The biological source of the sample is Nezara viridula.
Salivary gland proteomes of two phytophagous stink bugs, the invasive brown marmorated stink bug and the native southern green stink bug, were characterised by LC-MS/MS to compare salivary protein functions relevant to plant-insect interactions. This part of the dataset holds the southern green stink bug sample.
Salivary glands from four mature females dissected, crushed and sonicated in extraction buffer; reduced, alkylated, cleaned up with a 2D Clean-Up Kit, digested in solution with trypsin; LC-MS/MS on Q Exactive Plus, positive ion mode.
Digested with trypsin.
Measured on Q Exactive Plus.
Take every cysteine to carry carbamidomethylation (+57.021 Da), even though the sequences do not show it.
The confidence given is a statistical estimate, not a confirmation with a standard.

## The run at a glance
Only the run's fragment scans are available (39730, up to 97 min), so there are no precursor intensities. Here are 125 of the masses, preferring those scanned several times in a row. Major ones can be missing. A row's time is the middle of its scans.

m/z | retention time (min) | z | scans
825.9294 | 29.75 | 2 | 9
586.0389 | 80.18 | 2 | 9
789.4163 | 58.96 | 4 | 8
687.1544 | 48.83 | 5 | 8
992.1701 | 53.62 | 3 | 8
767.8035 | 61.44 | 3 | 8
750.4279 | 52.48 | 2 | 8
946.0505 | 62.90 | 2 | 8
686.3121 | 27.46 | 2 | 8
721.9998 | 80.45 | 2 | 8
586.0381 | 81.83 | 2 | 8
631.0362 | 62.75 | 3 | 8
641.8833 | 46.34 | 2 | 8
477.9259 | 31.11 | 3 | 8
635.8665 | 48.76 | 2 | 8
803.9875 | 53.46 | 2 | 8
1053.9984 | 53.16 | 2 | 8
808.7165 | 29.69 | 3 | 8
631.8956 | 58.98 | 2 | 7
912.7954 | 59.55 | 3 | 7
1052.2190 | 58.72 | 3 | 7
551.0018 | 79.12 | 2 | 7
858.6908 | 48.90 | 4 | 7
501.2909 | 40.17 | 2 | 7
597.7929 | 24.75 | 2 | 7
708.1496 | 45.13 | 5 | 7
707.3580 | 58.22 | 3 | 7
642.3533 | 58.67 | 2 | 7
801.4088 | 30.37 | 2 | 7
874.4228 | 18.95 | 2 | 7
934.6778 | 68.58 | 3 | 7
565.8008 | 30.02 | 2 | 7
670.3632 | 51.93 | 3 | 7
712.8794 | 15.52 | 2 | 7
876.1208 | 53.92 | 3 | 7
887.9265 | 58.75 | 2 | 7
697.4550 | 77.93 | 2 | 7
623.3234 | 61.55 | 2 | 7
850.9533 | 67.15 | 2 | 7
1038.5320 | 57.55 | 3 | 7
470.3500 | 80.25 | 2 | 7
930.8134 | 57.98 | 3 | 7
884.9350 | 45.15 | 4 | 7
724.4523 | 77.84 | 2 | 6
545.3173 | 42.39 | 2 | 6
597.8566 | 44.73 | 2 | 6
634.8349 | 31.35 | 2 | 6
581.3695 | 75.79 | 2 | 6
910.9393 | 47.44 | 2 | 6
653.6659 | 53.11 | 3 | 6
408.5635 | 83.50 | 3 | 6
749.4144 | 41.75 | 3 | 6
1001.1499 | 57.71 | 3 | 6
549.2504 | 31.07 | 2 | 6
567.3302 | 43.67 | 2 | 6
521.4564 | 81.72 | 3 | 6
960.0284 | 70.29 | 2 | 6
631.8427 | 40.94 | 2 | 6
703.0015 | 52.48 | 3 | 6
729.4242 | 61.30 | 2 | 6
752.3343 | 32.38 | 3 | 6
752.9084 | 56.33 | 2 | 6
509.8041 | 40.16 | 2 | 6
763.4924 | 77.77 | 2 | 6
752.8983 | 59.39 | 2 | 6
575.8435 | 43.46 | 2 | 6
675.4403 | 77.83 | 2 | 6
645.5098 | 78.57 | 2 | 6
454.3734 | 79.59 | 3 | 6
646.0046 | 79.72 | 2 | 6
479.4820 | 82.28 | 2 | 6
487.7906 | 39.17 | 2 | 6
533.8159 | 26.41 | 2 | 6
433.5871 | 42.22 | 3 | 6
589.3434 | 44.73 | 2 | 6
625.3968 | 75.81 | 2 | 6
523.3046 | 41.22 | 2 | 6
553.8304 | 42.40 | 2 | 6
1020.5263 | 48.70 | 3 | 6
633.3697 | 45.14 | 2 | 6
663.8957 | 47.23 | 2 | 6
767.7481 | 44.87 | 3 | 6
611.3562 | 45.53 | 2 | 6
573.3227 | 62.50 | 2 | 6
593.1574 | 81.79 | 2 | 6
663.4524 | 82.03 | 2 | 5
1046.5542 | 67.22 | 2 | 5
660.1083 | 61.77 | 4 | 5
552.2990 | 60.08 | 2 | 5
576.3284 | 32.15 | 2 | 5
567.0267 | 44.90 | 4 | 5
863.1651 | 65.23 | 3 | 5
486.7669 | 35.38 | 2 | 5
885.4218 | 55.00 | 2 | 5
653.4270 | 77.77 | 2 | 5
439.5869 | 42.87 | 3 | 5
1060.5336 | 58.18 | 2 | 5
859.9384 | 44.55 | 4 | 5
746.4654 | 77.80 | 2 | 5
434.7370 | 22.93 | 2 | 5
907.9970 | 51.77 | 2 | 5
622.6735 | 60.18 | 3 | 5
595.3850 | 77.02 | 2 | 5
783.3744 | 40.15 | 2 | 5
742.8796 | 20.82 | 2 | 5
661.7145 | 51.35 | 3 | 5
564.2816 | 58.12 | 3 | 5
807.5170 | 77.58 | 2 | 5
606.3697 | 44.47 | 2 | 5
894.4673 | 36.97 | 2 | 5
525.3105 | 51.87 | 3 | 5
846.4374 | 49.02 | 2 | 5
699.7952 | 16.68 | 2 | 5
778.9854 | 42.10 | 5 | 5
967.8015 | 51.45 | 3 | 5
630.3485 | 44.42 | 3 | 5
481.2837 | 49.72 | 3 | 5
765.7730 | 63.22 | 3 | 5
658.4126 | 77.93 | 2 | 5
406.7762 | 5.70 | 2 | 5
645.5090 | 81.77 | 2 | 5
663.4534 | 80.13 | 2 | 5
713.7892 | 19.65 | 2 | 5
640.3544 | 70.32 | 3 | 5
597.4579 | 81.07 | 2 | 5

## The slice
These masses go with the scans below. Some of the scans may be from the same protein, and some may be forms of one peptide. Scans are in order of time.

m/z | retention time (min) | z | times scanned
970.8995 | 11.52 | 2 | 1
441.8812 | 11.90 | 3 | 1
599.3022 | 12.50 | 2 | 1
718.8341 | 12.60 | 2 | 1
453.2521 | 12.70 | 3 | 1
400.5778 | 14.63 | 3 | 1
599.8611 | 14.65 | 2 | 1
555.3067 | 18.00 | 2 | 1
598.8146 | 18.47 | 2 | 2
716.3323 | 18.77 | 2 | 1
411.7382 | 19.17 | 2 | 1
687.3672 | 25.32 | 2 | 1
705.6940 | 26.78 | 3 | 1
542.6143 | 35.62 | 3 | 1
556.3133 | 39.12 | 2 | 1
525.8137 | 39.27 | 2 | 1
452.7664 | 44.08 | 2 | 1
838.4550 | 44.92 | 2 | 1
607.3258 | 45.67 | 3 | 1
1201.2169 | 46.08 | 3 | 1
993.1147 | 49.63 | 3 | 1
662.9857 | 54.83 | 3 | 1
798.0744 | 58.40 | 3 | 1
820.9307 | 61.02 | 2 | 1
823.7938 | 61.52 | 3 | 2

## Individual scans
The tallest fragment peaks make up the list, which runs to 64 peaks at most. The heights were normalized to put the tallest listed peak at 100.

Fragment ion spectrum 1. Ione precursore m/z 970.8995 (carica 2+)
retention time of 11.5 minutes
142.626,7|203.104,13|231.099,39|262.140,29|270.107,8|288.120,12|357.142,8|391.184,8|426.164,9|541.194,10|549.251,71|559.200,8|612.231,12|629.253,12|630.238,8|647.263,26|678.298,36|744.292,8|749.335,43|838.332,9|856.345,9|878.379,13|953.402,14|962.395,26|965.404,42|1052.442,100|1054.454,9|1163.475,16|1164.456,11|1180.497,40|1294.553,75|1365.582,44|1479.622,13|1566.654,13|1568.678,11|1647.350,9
Putative IDs: {"TEGSSNANQSSEAEGTEDK": "99%"}
Explained peaks: 1052.44: y10, 1294.55: y12, 549.25: y5, 1365.58: y13, 749.34: y7, 965.40: y9, 1180.50: y11, 231.10: b2, 678.30: y6, 262.14: y2, 647.26: b7, 962.40: precursor-NH3++, 1163.48: y11-NH3, 878.38: y8, 1566.65: y15, 203.10: a2, 1479.62: y14, 288.12: b3, 629.25: b7-H2O, 559.20: b6-NH3, 357.14: b4-H2O, 744.29: b8-NH3, 270.11: b3-H2O, 391.18: y3, 630.24: b7-NH3

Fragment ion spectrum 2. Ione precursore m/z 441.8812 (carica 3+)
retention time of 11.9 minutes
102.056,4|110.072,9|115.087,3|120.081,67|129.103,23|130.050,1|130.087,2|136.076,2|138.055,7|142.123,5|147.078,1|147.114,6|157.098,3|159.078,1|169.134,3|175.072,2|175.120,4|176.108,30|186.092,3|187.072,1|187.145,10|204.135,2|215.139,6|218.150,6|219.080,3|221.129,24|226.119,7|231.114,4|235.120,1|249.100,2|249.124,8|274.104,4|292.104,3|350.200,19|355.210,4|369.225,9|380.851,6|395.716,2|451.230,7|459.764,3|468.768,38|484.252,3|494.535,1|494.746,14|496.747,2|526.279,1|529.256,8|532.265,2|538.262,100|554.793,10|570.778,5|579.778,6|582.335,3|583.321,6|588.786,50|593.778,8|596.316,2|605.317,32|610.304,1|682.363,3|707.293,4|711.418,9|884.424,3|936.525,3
Putative IDs: {"FTSSSDSSRPPR": "99%"}
Explained peaks: 538.26: y10++, 120.08: immonium F, 588.79: y11++, 221.13: a2, 350.20: y6++, 494.75: y9++, 369.23: y3, 249.12: b2, 529.26: y10-H2O++, 451.23: y8++, 579.78: y11-H2O++, 231.11: b2-H2O, 175.12: y1, 884.42: y8-NH3, 682.36: y6-NH3, 175.07: int SS, 147.08: int SS-CO

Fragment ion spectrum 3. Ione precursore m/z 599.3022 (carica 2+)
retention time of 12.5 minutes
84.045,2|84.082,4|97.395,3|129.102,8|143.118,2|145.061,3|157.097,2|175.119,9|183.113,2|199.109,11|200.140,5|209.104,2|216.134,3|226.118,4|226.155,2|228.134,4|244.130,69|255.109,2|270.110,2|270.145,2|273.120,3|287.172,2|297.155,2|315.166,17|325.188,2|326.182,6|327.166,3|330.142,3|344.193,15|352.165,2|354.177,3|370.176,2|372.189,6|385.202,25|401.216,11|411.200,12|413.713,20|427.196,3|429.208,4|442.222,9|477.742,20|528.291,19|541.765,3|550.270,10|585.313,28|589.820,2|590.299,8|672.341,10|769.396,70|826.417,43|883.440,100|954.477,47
Putative IDs: {"SGVAGGPSGPQQR": "99%"}
Explained peaks: 883.44: y9, 769.40: y7, 244.13: b3, 954.48: y10, 826.42: y8, 585.31: y5, 385.20: y7++, 477.74: y10++, 413.71: y8++, 528.29: y4, 315.17: b4, 344.19: a5, 411.20: b6-H2O, 401.22: a6, 672.34: y6, 175.12: y1, 442.22: y9++, 129.10: int GV-CO, 590.30: precursor-H2O++, 372.19: b5, 226.12: b3-H2O, 228.13: int GVA, 429.21: b6, 354.18: b5-H2O, 145.06: b2, 216.13: a3, 297.16: b4-H2O, 287.17: a4, 157.10: int GV, 370.18: int SGPQ, 84.05: immonium Q-NH3

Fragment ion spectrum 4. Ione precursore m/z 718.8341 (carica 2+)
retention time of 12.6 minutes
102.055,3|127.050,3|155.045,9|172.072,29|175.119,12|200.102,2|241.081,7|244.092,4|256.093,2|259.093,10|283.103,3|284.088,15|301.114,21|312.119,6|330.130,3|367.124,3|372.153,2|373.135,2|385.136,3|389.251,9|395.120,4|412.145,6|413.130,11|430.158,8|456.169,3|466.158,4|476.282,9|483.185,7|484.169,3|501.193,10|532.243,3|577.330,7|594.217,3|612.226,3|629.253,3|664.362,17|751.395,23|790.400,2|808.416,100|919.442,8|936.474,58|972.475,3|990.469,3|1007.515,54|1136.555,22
Putative IDs: {"GNEEAQGSSTSTIR": "99%"}
Explained peaks: 808.42: y8, 936.47: y9, 1007.52: y10, 172.07: b2, 751.40: y7, 1136.56: y11, 301.11: b3, 664.36: y6, 284.09: b3-NH3, 175.12: y1, 413.13: b4-NH3, 259.09: int EE, 501.19: b5, 476.28: y4, 155.05: b2-NH3, 389.25: y3, 919.44: y9-NH3, 430.16: b4, 241.08: int EE-H2O, 577.33: y5, 483.19: b5-H2O, 312.12: int EEA-H2O, 412.15: b4-H2O, 244.09: int NE, 484.17: b5-NH3, 330.13: int EEA, 283.10: b3-H2O, 102.06: immonium E, 612.23: b6-NH3, 629.25: b6, 790.40: y8-H2O, 373.14: int NEE, 200.10: int AQ

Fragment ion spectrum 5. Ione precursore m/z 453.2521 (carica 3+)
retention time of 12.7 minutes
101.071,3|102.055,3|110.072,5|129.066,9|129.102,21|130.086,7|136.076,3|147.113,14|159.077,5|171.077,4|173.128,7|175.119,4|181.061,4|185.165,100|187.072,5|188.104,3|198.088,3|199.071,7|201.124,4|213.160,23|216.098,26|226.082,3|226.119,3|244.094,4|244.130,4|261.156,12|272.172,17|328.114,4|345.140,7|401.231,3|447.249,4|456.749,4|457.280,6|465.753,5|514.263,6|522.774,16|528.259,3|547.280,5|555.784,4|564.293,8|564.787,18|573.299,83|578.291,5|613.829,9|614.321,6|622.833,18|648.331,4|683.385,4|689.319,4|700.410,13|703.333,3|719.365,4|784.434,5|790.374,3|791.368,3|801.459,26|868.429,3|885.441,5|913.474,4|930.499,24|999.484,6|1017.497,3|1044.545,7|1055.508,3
Putative IDs: {"LVTNETSRPVNK": "99%"}
Explained peaks: 185.17: a2, 573.30: y10++, 216.10: int TN, 801.46: y7, 930.50: y8, 213.16: b2, 129.10: y1-H2O, 564.79: y10-NH3++, 622.83: y11++, 522.77: y9++, 147.11: y1, 700.41: y6, 261.16: y2, 613.83: y11-H2O++, 564.29: y10-H2O++, 345.14: int TNE, 130.09: y1-NH3, 173.13: int VT-CO, 1044.55: y9, 457.28: y4, 614.32: y11-NH3++, 514.26: y9-NH3++, 465.75: y8++, 784.43: y7-NH3, 244.13: y2-NH3, 201.12: int VT, 447.25: precursor-H2O+++, 913.47: y8-NH3, 456.75: y8-H2O++, 683.39: y6-NH3, 244.09: int NE, 102.06: immonium E, 188.10: int TN-CO, 401.23: y7++, 198.09: int TN-H2O, 226.08: int NE-H2O

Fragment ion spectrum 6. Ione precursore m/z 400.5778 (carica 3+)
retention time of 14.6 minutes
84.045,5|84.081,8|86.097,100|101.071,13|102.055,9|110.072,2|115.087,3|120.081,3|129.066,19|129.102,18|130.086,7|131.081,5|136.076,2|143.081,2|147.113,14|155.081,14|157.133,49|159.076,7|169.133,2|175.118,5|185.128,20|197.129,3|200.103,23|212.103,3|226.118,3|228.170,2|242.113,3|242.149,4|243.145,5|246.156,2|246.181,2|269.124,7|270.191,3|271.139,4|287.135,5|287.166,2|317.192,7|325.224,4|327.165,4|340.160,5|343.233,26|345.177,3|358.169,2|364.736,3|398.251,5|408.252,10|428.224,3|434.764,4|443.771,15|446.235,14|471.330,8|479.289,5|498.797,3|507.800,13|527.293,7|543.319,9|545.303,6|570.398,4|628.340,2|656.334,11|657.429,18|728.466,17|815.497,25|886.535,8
Putative IDs: {"LAGAASASVKPVK picked at isotope +1": "99%"}
Explained peaks: 86.10: immonium L/I, 157.13: a2, 343.23: y3, 815.50: y8, 200.10: int AGA, 185.13: b2, 129.07: int AG, 657.43: y6, 129.10: y1-H2O, 728.47: y7, 443.77: y9++, 147.11: y1, 507.80: y11++, 101.07: int AG-CO, 408.25: y8++, 543.32: y12++, 84.08: immonium K-NH3, 886.54: y9, 471.33: y4, 159.08: int AS, 130.09: y1-NH3, 131.08: int AS-CO, 287.14: int GAAS, 479.29: y10++, 570.40: y5, 434.76: y9-H2O++, 271.14: int AGAA, 242.15: b3, 325.22: y3-H2O, 364.74: y7++, 197.13: int PV, 498.80: y11-H2O++, 345.18: int SASV, 115.09: int AA-CO, 246.18: y2, 143.08: int AA, 169.13: int PV-CO, 228.17: y2-H2O

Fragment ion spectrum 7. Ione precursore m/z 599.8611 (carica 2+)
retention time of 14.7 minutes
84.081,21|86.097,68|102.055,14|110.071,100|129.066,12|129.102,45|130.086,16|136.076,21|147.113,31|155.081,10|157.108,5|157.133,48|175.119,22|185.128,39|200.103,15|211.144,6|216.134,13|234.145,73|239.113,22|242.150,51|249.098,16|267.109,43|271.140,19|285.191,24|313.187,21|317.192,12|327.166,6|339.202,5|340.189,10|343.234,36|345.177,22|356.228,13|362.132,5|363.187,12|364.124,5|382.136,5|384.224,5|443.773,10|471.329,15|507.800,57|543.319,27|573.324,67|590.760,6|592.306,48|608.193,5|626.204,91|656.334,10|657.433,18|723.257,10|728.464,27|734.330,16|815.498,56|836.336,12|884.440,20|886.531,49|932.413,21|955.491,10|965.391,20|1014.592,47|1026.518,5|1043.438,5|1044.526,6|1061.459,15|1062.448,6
Putative IDs: {"LAGAASASVKPVK": "99%"}
Explained peaks: 86.10: immonium L/I, 507.80: y11++, 815.50: y8, 242.15: b3, 886.53: y9, 157.13: a2, 1014.59: y11, 129.10: y1-H2O, 185.13: b2, 343.23: y3, 147.11: y1, 543.32: y12++, 728.46: y7, 285.19: a4, 345.18: int SASV, 84.08: immonium K-NH3, 313.19: b4, 271.14: int AGAA, 657.43: y6, 130.09: y1-NH3, 471.33: y4, 200.10: int AGA, 356.23: y7-NH3++, 129.07: int AG, 443.77: y9++, 384.22: b5
Likely also present: HEDEDPLESK/2 at m/z 599.76, with 234.15: y2, 267.11: b2, 363.19: y3, 382.14: b3, 573.32: y5, 626.20: b5, 723.26: b6, 836.34: b7, 1061.46: y9

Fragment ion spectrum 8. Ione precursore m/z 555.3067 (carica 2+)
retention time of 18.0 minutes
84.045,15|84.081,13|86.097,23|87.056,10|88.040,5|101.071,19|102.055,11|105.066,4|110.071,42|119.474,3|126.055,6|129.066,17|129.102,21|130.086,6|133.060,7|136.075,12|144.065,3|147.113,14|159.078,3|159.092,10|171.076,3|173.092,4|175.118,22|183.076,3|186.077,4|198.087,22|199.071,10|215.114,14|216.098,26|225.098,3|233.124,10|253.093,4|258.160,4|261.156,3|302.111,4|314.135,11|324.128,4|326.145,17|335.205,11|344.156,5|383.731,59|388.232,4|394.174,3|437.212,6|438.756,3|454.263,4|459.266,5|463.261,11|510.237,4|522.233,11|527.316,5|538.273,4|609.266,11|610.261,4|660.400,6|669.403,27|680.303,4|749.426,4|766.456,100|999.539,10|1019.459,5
Putative IDs: {"AGSQPPLAVNR": "99%"}
Explained peaks: 766.46: y7, 383.73: y7++, 669.40: y6, 216.10: b3, 86.10: immonium L/I, 198.09: b3-H2O, 175.12: y1, 101.07: a2, 326.15: b4-H2O, 129.07: b2, 84.05: immonium Q-NH3, 335.21: y6++, 87.06: immonium N, 344.16: b4, 459.27: y4, 749.43: y7-NH3, 388.23: y3

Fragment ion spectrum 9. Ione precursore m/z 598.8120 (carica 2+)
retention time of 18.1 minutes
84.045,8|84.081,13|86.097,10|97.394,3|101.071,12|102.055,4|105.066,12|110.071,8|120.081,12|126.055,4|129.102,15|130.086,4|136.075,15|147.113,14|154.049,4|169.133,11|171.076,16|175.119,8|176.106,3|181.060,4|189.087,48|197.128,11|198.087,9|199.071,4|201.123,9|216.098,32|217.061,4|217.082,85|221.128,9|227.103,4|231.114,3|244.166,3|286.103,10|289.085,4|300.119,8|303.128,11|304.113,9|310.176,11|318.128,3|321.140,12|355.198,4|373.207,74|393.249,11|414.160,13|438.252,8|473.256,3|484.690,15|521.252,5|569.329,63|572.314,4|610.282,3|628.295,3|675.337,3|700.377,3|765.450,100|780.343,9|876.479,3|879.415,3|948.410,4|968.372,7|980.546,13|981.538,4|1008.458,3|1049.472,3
Putative IDs: {"SESQPVPVPEK": "99%"}
Explained peaks: 765.45: y7, 217.08: b2, 373.21: y3, 569.33: y5, 189.09: a2, 216.10: int SQ, 129.10: y1-H2O, 147.11: y1, 414.16: b4-H2O, 980.55: y9, 84.08: immonium K-NH3, 101.07: immonium Q, 169.13: int PV-CO, 393.25: int PVPV, 197.13: int PV, 286.10: b3-H2O, 198.09: int SQ-H2O, 304.11: b3, 438.25: y8-H2O++, 84.05: immonium E-H2O, 199.07: b2-H2O, 102.06: immonium E, 130.09: y1-NH3, 355.20: y3-H2O, 227.10: int PE, 628.30: b6, 876.48: y8-NH3, 610.28: b6-H2O

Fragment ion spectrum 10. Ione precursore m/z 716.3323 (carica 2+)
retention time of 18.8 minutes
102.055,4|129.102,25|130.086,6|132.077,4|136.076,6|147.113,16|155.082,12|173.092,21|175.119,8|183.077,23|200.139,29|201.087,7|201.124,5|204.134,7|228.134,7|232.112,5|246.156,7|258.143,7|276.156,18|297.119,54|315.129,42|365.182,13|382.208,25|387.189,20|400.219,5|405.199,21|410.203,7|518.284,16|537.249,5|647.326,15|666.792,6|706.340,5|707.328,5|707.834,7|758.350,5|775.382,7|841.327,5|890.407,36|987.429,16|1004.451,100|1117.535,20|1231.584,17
Putative IDs: {"EANINDQELEEK": "99%"}
Explained peaks: 1004.45: y8, 297.12: b3-H2O, 315.13: b3, 890.41: y7, 200.14: int NI-CO, 129.10: y1-H2O, 183.08: b2-H2O, 405.20: y3, 173.09: a2, 1117.54: y9, 387.19: y3-H2O, 276.16: y2, 1231.58: y10, 518.28: y4, 987.43: y8-NH3, 147.11: y1, 647.33: y5, 201.09: b2, 258.14: y2-H2O, 707.83: precursor-H2O++ isotope, 228.13: int NI, 775.38: y6, 410.20: b4-H2O, 130.09: y1-NH3, 758.35: y6-NH3, 707.33: precursor-H2O++, 102.06: a1

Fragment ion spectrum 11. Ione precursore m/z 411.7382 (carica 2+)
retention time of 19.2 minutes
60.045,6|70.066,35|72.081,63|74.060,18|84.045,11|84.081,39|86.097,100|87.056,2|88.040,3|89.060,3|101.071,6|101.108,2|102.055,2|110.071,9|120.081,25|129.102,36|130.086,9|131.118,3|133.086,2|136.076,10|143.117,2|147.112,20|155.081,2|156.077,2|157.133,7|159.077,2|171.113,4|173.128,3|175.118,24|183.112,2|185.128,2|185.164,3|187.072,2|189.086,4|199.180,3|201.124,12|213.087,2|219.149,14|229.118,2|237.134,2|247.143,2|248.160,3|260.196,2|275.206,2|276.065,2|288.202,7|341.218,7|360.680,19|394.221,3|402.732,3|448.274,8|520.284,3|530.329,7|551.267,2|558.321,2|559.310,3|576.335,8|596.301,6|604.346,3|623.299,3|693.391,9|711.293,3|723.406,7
Putative IDs: {"VFQSLTK": "80%", "other": "20%"}
Explained peaks: 86.10: immonium L/I, 72.08: immonium V, 84.08: immonium K-NH3, 129.10: y1-H2O, 120.08: immonium F, 147.11: y1, 74.06: immonium T, 219.15: a2, 201.12: int SL, 84.05: immonium Q-NH3, 130.09: y1-NH3, 576.34: y5, 448.27: y4, 723.41: y6, 60.05: immonium S, 101.07: immonium Q, 248.16: y2, 173.13: int SL-CO, 559.31: y5-NH3, 402.73: precursor-H2O++, 247.14: b2, 101.11: immonium K, 183.11: int SL-H2O, 558.32: y5-H2O

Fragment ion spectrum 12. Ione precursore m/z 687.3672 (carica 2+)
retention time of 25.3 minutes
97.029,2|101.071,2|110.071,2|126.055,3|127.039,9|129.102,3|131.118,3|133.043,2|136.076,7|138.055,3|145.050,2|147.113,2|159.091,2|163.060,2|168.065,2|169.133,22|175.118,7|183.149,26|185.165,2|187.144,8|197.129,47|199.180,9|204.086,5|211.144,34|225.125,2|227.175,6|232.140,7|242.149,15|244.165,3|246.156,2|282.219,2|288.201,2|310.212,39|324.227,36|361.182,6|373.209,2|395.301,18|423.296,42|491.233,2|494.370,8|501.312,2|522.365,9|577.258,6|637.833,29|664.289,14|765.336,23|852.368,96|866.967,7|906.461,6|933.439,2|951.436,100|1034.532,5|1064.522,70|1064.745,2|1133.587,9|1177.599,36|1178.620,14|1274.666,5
Putative IDs: {"VPIIVSTSSEEGR": "99%"}
Explained peaks: 951.44: y9, 852.37: y8, 1064.52: y10, 197.13: b2, 423.30: b4, 310.21: b3, 324.23: int PII, 1177.60: y11, 211.14: int PI, 637.83: y12++, 183.15: int PI-CO, 765.34: y7, 169.13: a2, 395.30: a4, 664.29: y6, 199.18: int II-CO, 522.37: b5, 494.37: a5, 232.14: y2, 175.12: y1, 227.18: int II, 577.26: y5, 361.18: y3, 1274.67: y12, 282.22: a3

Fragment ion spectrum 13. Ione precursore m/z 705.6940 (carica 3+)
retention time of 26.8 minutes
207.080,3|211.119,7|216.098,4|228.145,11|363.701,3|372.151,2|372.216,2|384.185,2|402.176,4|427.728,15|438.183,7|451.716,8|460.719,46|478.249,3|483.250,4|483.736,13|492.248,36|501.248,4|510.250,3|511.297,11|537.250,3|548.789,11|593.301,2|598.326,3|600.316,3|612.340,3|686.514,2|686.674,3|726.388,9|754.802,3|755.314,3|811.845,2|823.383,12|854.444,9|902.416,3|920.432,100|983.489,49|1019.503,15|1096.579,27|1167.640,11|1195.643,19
Putative IDs: {"ARPSVTNQEIVPGTQVCMK": "99%"}
Explained peaks: 920.43: y8, 983.49: b9, 460.72: y8++, 492.25: b9++, 1096.58: b10, 1195.64: b11, 1019.50: y9, 427.73: b8++, 483.74: b9-NH3++, 823.38: y7, 511.30: b5, 548.79: b10++, 1167.64: a11, 228.15: b2, 854.44: b8, 726.39: b7, 451.72: y8-H2O++, 438.18: y3, 211.12: b2-NH3, 216.10: int TN, 501.25: y9-H2O++, 902.42: y8-H2O, 598.33: b11++, 510.25: y9++, 537.25: y4, 363.70: b7++, 612.34: b6, 384.19: int PGTQ, 372.15: int NQE

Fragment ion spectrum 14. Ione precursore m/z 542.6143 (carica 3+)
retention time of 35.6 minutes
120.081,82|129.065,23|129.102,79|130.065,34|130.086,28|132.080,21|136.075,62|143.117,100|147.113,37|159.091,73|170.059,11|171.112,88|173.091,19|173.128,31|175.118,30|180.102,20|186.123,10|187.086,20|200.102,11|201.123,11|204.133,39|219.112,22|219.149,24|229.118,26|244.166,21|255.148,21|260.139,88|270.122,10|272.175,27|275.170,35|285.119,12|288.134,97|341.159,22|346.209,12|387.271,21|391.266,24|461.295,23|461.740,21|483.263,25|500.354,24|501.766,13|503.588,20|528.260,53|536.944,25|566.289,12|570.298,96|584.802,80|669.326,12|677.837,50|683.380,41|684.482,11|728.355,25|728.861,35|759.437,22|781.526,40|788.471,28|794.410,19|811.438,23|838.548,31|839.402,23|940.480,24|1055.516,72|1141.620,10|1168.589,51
Putative IDs: {"VATWLDEQISHAAGK": "99%"}
Explained peaks: 143.12: a2, 288.13: int TW, 570.30: y6, 171.11: b2, 260.14: int TW-CO, 584.80: y11++, 129.10: y1-H2O, 159.09: immonium W, 1055.52: y10, 528.26: y10++, 1168.59: y11, 677.84: y12++, 683.38: y7, 204.13: y2, 147.11: y1, 275.17: y3, 728.86: y13++ isotope, 173.13: int IS-CO, 130.09: y1-NH3, 229.12: int LD, 483.26: y5, 536.94: precursor-NH3+++, 728.36: y13++, 940.48: y9, 129.07: int AG, 811.44: y8, 461.74: y9-H2O++, 244.17: a3, 794.41: y8-NH3, 173.09: int AT, 669.33: y12-NH3++, 346.21: y4, 201.12: int IS, 200.10: int AAG, 186.12: y2-H2O, 270.12: int TW-H2O
Likely also present: SGTGPALLVIR/2 at m/z 542.33, with 175.12: y1, 387.27: y3, 500.35: y4, 781.53: y7, 838.55: y8

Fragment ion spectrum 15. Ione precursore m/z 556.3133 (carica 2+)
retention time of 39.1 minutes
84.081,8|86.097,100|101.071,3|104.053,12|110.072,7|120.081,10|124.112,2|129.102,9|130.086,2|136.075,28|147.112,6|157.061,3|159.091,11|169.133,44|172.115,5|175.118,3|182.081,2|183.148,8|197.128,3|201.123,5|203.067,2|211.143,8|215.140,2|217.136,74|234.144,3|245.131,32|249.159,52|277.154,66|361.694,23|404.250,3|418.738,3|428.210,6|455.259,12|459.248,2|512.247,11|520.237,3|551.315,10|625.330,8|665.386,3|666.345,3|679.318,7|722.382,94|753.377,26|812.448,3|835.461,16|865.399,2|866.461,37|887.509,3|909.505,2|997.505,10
Putative IDs: {"LYIPLYSSR": "95%"}
Explained peaks: 86.10: immonium L/I, 722.38: y6, 277.15: b2, 249.16: a2, 136.08: immonium Y, 361.69: y6++, 835.46: y7, 512.25: y4, 183.15: int IP-CO, 625.33: y5, 211.14: int IP, 175.12: y1

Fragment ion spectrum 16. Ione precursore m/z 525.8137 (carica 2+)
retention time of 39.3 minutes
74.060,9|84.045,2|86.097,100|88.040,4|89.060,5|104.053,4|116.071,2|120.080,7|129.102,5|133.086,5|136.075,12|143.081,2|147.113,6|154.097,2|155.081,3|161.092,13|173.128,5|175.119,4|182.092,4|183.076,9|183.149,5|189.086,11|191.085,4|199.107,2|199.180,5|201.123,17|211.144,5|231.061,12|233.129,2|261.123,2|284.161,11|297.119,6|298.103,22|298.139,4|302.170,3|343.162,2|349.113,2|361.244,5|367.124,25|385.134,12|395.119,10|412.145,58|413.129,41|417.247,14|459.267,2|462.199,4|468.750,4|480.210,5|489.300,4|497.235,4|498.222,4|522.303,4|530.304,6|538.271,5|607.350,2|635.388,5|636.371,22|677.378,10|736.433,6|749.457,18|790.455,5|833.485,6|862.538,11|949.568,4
Putative IDs: {"TSLLFQTLK": "99%"}
Explained peaks: 86.10: immonium L/I, 636.37: y5, 749.46: y6, 161.09: a2, 189.09: b2, 284.16: b3-H2O, 862.54: y7, 74.06: a1, 120.08: immonium F, 147.11: y1, 361.24: y3, 129.10: y1-H2O, 489.30: y4, 949.57: y8, 302.17: b3, 84.05: immonium Q-NH3

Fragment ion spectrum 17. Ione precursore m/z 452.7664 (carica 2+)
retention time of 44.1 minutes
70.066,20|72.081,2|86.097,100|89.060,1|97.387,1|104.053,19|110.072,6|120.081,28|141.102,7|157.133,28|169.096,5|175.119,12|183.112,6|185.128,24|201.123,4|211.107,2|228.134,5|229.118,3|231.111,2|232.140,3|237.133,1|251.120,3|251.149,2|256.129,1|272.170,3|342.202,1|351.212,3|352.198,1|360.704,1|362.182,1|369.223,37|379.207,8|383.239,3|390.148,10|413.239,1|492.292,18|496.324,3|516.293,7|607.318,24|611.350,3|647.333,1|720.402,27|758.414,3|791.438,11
Putative IDs: {"LALDLFGR": "99%"}
Explained peaks: 86.10: immonium L/I, 120.08: immonium F, 157.13: a2, 720.40: y6, 607.32: y5, 185.13: b2, 492.29: y4, 175.12: y1, 791.44: y7, 379.21: y3, 201.12: int LD-CO, 229.12: int LD, 232.14: y2, 342.20: int LDL, 362.18: y3-NH3, 360.70: y6++, 413.24: b4

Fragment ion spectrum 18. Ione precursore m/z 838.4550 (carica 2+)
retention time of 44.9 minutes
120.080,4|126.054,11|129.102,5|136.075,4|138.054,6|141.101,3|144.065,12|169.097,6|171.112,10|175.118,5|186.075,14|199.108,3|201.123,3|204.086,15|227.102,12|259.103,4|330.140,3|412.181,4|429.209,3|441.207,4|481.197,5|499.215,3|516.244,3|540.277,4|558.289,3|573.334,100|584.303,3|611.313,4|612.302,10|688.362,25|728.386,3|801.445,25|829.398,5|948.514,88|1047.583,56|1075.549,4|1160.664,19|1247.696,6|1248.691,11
Putative IDs: {"VASGNSLVFIDPTSLR": "99%"}
Explained peaks: 573.33: y5, 948.51: y8, 1047.58: y9, 801.45: y7, 688.36: y6, 1160.66: y10, 612.30: b7-NH3, 171.11: b2, 1247.70: y11, 175.12: y1, 120.08: immonium F, 412.18: b5-NH3, 259.10: int SGN, 611.31: b7-H2O, 330.14: int ASGN, 499.22: b6-NH3, 201.12: int SL, 728.39: b8, 516.24: b6, 199.11: int PT, 429.21: b5

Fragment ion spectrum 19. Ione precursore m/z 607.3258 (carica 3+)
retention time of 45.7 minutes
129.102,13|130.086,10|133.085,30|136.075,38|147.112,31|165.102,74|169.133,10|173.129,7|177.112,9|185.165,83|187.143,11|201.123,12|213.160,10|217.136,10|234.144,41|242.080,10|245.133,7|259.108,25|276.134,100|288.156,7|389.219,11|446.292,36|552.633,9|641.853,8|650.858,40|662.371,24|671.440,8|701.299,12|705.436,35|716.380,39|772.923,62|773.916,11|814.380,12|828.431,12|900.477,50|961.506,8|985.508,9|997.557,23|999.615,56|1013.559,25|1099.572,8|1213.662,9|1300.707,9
Putative IDs: {"FQLMSSLITHTDLVSK": "99%"}
Explained peaks: 276.13: b2, 185.17: int LV-CO, 772.92: y14++, 900.48: y8, 234.14: y2, 650.86: y12++, 716.38: y13++, 446.29: y4, 147.11: y1, 259.11: b2-NH3, 1013.56: y9, 662.37: y6, 129.10: y1-H2O, 828.43: b15-H2O++, 201.12: int SL, 389.22: b3, 217.14: int LM-CO, 213.16: int LV, 130.09: y1-NH3, 1300.71: y12, 641.85: y12-H2O++, 245.13: int LM, 288.16: int SSL, 173.13: int SL-CO

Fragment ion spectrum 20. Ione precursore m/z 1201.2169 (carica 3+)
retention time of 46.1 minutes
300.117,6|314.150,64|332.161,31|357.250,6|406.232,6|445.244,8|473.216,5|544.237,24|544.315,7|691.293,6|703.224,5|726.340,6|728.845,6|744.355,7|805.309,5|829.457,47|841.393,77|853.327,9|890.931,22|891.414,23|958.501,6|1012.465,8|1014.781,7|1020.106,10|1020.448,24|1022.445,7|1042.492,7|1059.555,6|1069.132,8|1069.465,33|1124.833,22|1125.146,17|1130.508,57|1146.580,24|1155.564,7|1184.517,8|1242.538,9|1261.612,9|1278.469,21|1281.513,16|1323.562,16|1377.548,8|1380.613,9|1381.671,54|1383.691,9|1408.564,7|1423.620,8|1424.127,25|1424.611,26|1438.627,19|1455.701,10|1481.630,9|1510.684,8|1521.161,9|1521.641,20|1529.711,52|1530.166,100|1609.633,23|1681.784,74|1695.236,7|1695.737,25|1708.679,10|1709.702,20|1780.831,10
Putative IDs: unassigned

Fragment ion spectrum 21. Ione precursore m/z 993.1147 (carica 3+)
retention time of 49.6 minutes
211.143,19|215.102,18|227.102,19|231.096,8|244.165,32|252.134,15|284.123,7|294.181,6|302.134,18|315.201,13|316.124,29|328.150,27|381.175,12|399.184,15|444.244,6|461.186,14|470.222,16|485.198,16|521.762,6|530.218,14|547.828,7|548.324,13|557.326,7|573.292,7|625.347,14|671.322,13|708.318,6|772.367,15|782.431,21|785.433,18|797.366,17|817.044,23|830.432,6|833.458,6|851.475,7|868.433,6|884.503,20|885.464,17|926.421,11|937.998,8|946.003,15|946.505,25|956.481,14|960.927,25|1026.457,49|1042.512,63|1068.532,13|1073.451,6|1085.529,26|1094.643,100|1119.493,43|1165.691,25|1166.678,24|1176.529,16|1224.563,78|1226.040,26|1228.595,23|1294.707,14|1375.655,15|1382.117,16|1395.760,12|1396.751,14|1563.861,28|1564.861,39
Putative IDs: {"DVSGGNPLWMSDDVEFWPDKEGANSPK": "90%"}
Explained peaks: 1224.56: y21++, 1042.51: y10, 1026.46: y18++, 1119.49: y19++, 244.17: y2, 316.12: int SGGN, 960.93: y17++, 1228.60: y11, 215.10: b2, 302.13: b3, 1382.12: y25++, 470.22: int PDKE, 1375.66: y12, 530.22: b6, 926.42: b9, 284.12: b3-H2O, 573.29: y6, 830.43: y8, 521.76: y10++

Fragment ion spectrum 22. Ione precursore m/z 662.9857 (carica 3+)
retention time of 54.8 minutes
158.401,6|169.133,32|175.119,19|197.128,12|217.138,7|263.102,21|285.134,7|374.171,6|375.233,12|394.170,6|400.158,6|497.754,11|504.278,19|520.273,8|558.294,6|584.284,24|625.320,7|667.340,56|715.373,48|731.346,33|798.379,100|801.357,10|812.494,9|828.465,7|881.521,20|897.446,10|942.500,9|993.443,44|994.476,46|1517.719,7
Putative IDs: {"FHDLAFFDPVMYESLR": "99%"}
Explained peaks: 798.38: y6, 667.34: y5, 993.44: b8, 731.35: b6, 169.13: int PV-CO, 584.28: b5, 263.10: int FD, 504.28: y4, 175.12: y1, 375.23: y3, 197.13: int PV, 497.75: y8++, 897.45: y7, 285.13: b2, 400.16: b3

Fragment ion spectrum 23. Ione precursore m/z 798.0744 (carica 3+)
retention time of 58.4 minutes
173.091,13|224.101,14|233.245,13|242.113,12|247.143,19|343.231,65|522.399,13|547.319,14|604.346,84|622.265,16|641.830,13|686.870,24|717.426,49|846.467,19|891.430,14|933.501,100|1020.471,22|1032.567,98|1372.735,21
Putative IDs: {"VFMEDVGLEPGSVVSELGGFPVK": "99%"}
Explained peaks: 933.50: y9, 1032.57: y10, 604.35: y6, 343.23: y3, 717.43: y7, 686.87: y14++, 1020.47: b9, 1372.74: y14, 846.47: y8, 247.14: b2, 622.27: b5, 547.32: y5, 224.10: int PGS-H2O, 891.43: b8, 242.11: int PGS

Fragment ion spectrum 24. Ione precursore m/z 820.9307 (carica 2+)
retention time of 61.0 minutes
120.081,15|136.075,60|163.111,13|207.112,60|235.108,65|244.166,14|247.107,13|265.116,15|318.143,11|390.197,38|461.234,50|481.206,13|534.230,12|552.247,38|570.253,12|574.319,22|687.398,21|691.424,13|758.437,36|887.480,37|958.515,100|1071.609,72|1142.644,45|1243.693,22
Putative IDs: {"SFYTAIAEALLANEK": "99%"}
Explained peaks: 958.52: y9, 1071.61: y10, 235.11: b2, 207.11: a2, 136.08: immonium Y, 461.23: y4, 1142.64: y11, 552.25: b5-H2O, 390.20: y3, 887.48: y8, 758.44: y7, 1243.69: y12, 574.32: y5, 687.40: y6, 120.08: immonium F, 265.12: int YT, 247.11: int YT-H2O, 481.21: b4-H2O, 570.25: b5

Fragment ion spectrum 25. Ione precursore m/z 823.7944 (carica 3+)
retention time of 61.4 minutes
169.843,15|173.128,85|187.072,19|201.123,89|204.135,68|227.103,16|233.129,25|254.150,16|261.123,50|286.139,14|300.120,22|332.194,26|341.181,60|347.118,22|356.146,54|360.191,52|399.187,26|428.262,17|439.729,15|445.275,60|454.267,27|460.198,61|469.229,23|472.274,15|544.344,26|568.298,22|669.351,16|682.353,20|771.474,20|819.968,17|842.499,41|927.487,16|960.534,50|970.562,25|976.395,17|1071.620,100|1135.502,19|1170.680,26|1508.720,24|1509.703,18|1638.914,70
Putative IDs: {"TVISAPYVPEELVTQAQVVLQGK": "99%"}
Explained peaks: 1071.62: y10, 201.12: b2, 173.13: a2, 1638.91: y15, 204.14: y2, 445.28: y4, 356.15: int PEE, 360.19: int PYV, 261.12: int PY, 842.50: y8, 454.27: b5-H2O, 544.34: y5, 1170.68: y11, 332.19: y3, 233.13: int PY-CO, 970.56: y9, 469.23: int PEEL, 568.30: int PEELV, 771.47: y7, 819.97: y15++, 227.10: int PE, 472.27: b5

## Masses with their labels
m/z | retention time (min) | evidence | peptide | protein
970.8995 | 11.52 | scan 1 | TEGSSNANQSSEAEGTEDK | Chromodomain-helicase-DNA-binding protein Mi-2 homolog (A0A9P0H761)
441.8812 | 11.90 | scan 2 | FTSSSDSSRPPR | HECT-type E3 ubiquitin transferase (A0A9P0MIR2)
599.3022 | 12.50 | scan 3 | SGVAGGPSGPQQR | Uncharacterized protein (A0A9P0HH97)
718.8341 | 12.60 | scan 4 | GNEEAQGSSTSTIR | HECT-type E3 ubiquitin transferase (A0A9P0MIR2)
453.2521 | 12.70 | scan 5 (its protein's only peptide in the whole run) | LVTNETSRPVNK | Phospholysine phosphohistidine inorganic pyrophosphate phosphatase (A0A9P0HQA0) (rests on one peptide)
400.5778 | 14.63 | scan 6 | LAGAASASVKPVK picked at isotope +1 | Uncharacterized protein (A0A9P0HH97)
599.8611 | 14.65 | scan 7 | LAGAASASVKPVK | Uncharacterized protein (A0A9P0HH97)
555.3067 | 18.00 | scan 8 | AGSQPPLAVNR | HECT-type E3 ubiquitin transferase (A0A9P0MIR2)
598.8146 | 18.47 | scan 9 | SESQPVPVPEK | Uncharacterized protein (A0A9P0HH97)
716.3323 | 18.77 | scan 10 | EANINDQELEEK | Chromodomain-helicase-DNA-binding protein Mi-2 homolog (A0A9P0H761)
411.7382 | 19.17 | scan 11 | VFQSLTK (uncertain) | HECT-type E3 ubiquitin transferase (A0A9P0MIR2), if the peptide is right
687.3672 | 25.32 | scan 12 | VPIIVSTSSEEGR | HECT-type E3 ubiquitin transferase (A0A9P0MIR2)
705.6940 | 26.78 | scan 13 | ARPSVTNQEIVPGTQVCMK | HECT-type E3 ubiquitin transferase (A0A9P0MIR2)
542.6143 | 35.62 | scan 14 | VATWLDEQISHAAGK | HECT-type E3 ubiquitin transferase (A0A9P0MIR2)
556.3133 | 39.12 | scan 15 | LYIPLYSSR | HECT-type E3 ubiquitin transferase (A0A9P0MIR2)
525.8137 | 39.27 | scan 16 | TSLLFQTLK | HECT-type E3 ubiquitin transferase (A0A9P0MIR2)
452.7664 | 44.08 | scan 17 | LALDLFGR | HECT-type E3 ubiquitin transferase (A0A9P0MIR2)
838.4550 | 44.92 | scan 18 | VASGNSLVFIDPTSLR | HECT-type E3 ubiquitin transferase (A0A9P0MIR2)
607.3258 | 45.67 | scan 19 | FQLMSSLITHTDLVSK | HECT-type E3 ubiquitin transferase (A0A9P0MIR2)
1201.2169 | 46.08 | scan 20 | unassigned | -
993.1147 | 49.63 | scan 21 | DVSGGNPLWMSDDVEFWPDKEGANSPK | HECT-type E3 ubiquitin transferase (A0A9P0MIR2)
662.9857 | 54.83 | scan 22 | FHDLAFFDPVMYESLR | HECT-type E3 ubiquitin transferase (A0A9P0MIR2)
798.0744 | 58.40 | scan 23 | VFMEDVGLEPGSVVSELGGFPVK | HECT-type E3 ubiquitin transferase (A0A9P0MIR2)
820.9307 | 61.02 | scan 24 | SFYTAIAEALLANEK | HECT-type E3 ubiquitin transferase (A0A9P0MIR2)
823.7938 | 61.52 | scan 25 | TVISAPYVPEELVTQAQVVLQGK | HECT-type E3 ubiquitin transferase (A0A9P0MIR2)

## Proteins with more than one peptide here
- Scans 1 and 10: 2 peptides of Chromodomain-helicase-DNA-binding protein Mi-2 homolog (NEZAVI_LOCUS6620, A0A9P0H761). These scans cover residues 557-568 and 1585-1603 of its 1930 residues.
- Scans 2, 4, 8, 12, 13, 14, 15, 16, 17, 18, 19, 21, 22, 23, 24 and 25: 16 peptides of HECT-type E3 ubiquitin transferase (NEZAVI_LOCUS8442, A0A9P0MIR2). These scans cover residues 138-160, 330-356, 427-441, 501-519, 1258-1273, 1541-1554, 1709-1724, 1893-1904, 2159-2171, 2231-2261, 2290-2298, 2311-2321, 2339-2353, 2611-2626 and 2818-2826 of its 2845 residues. Scan 11 may belong here too.
- Scans 3, 6, 7 and 9: 3 peptides of Uncharacterized protein (NEZAVI_LOCUS10914, A0A9P0HH97). These scans cover residues 522-534, 547-557 and 567-579 of its 588 residues.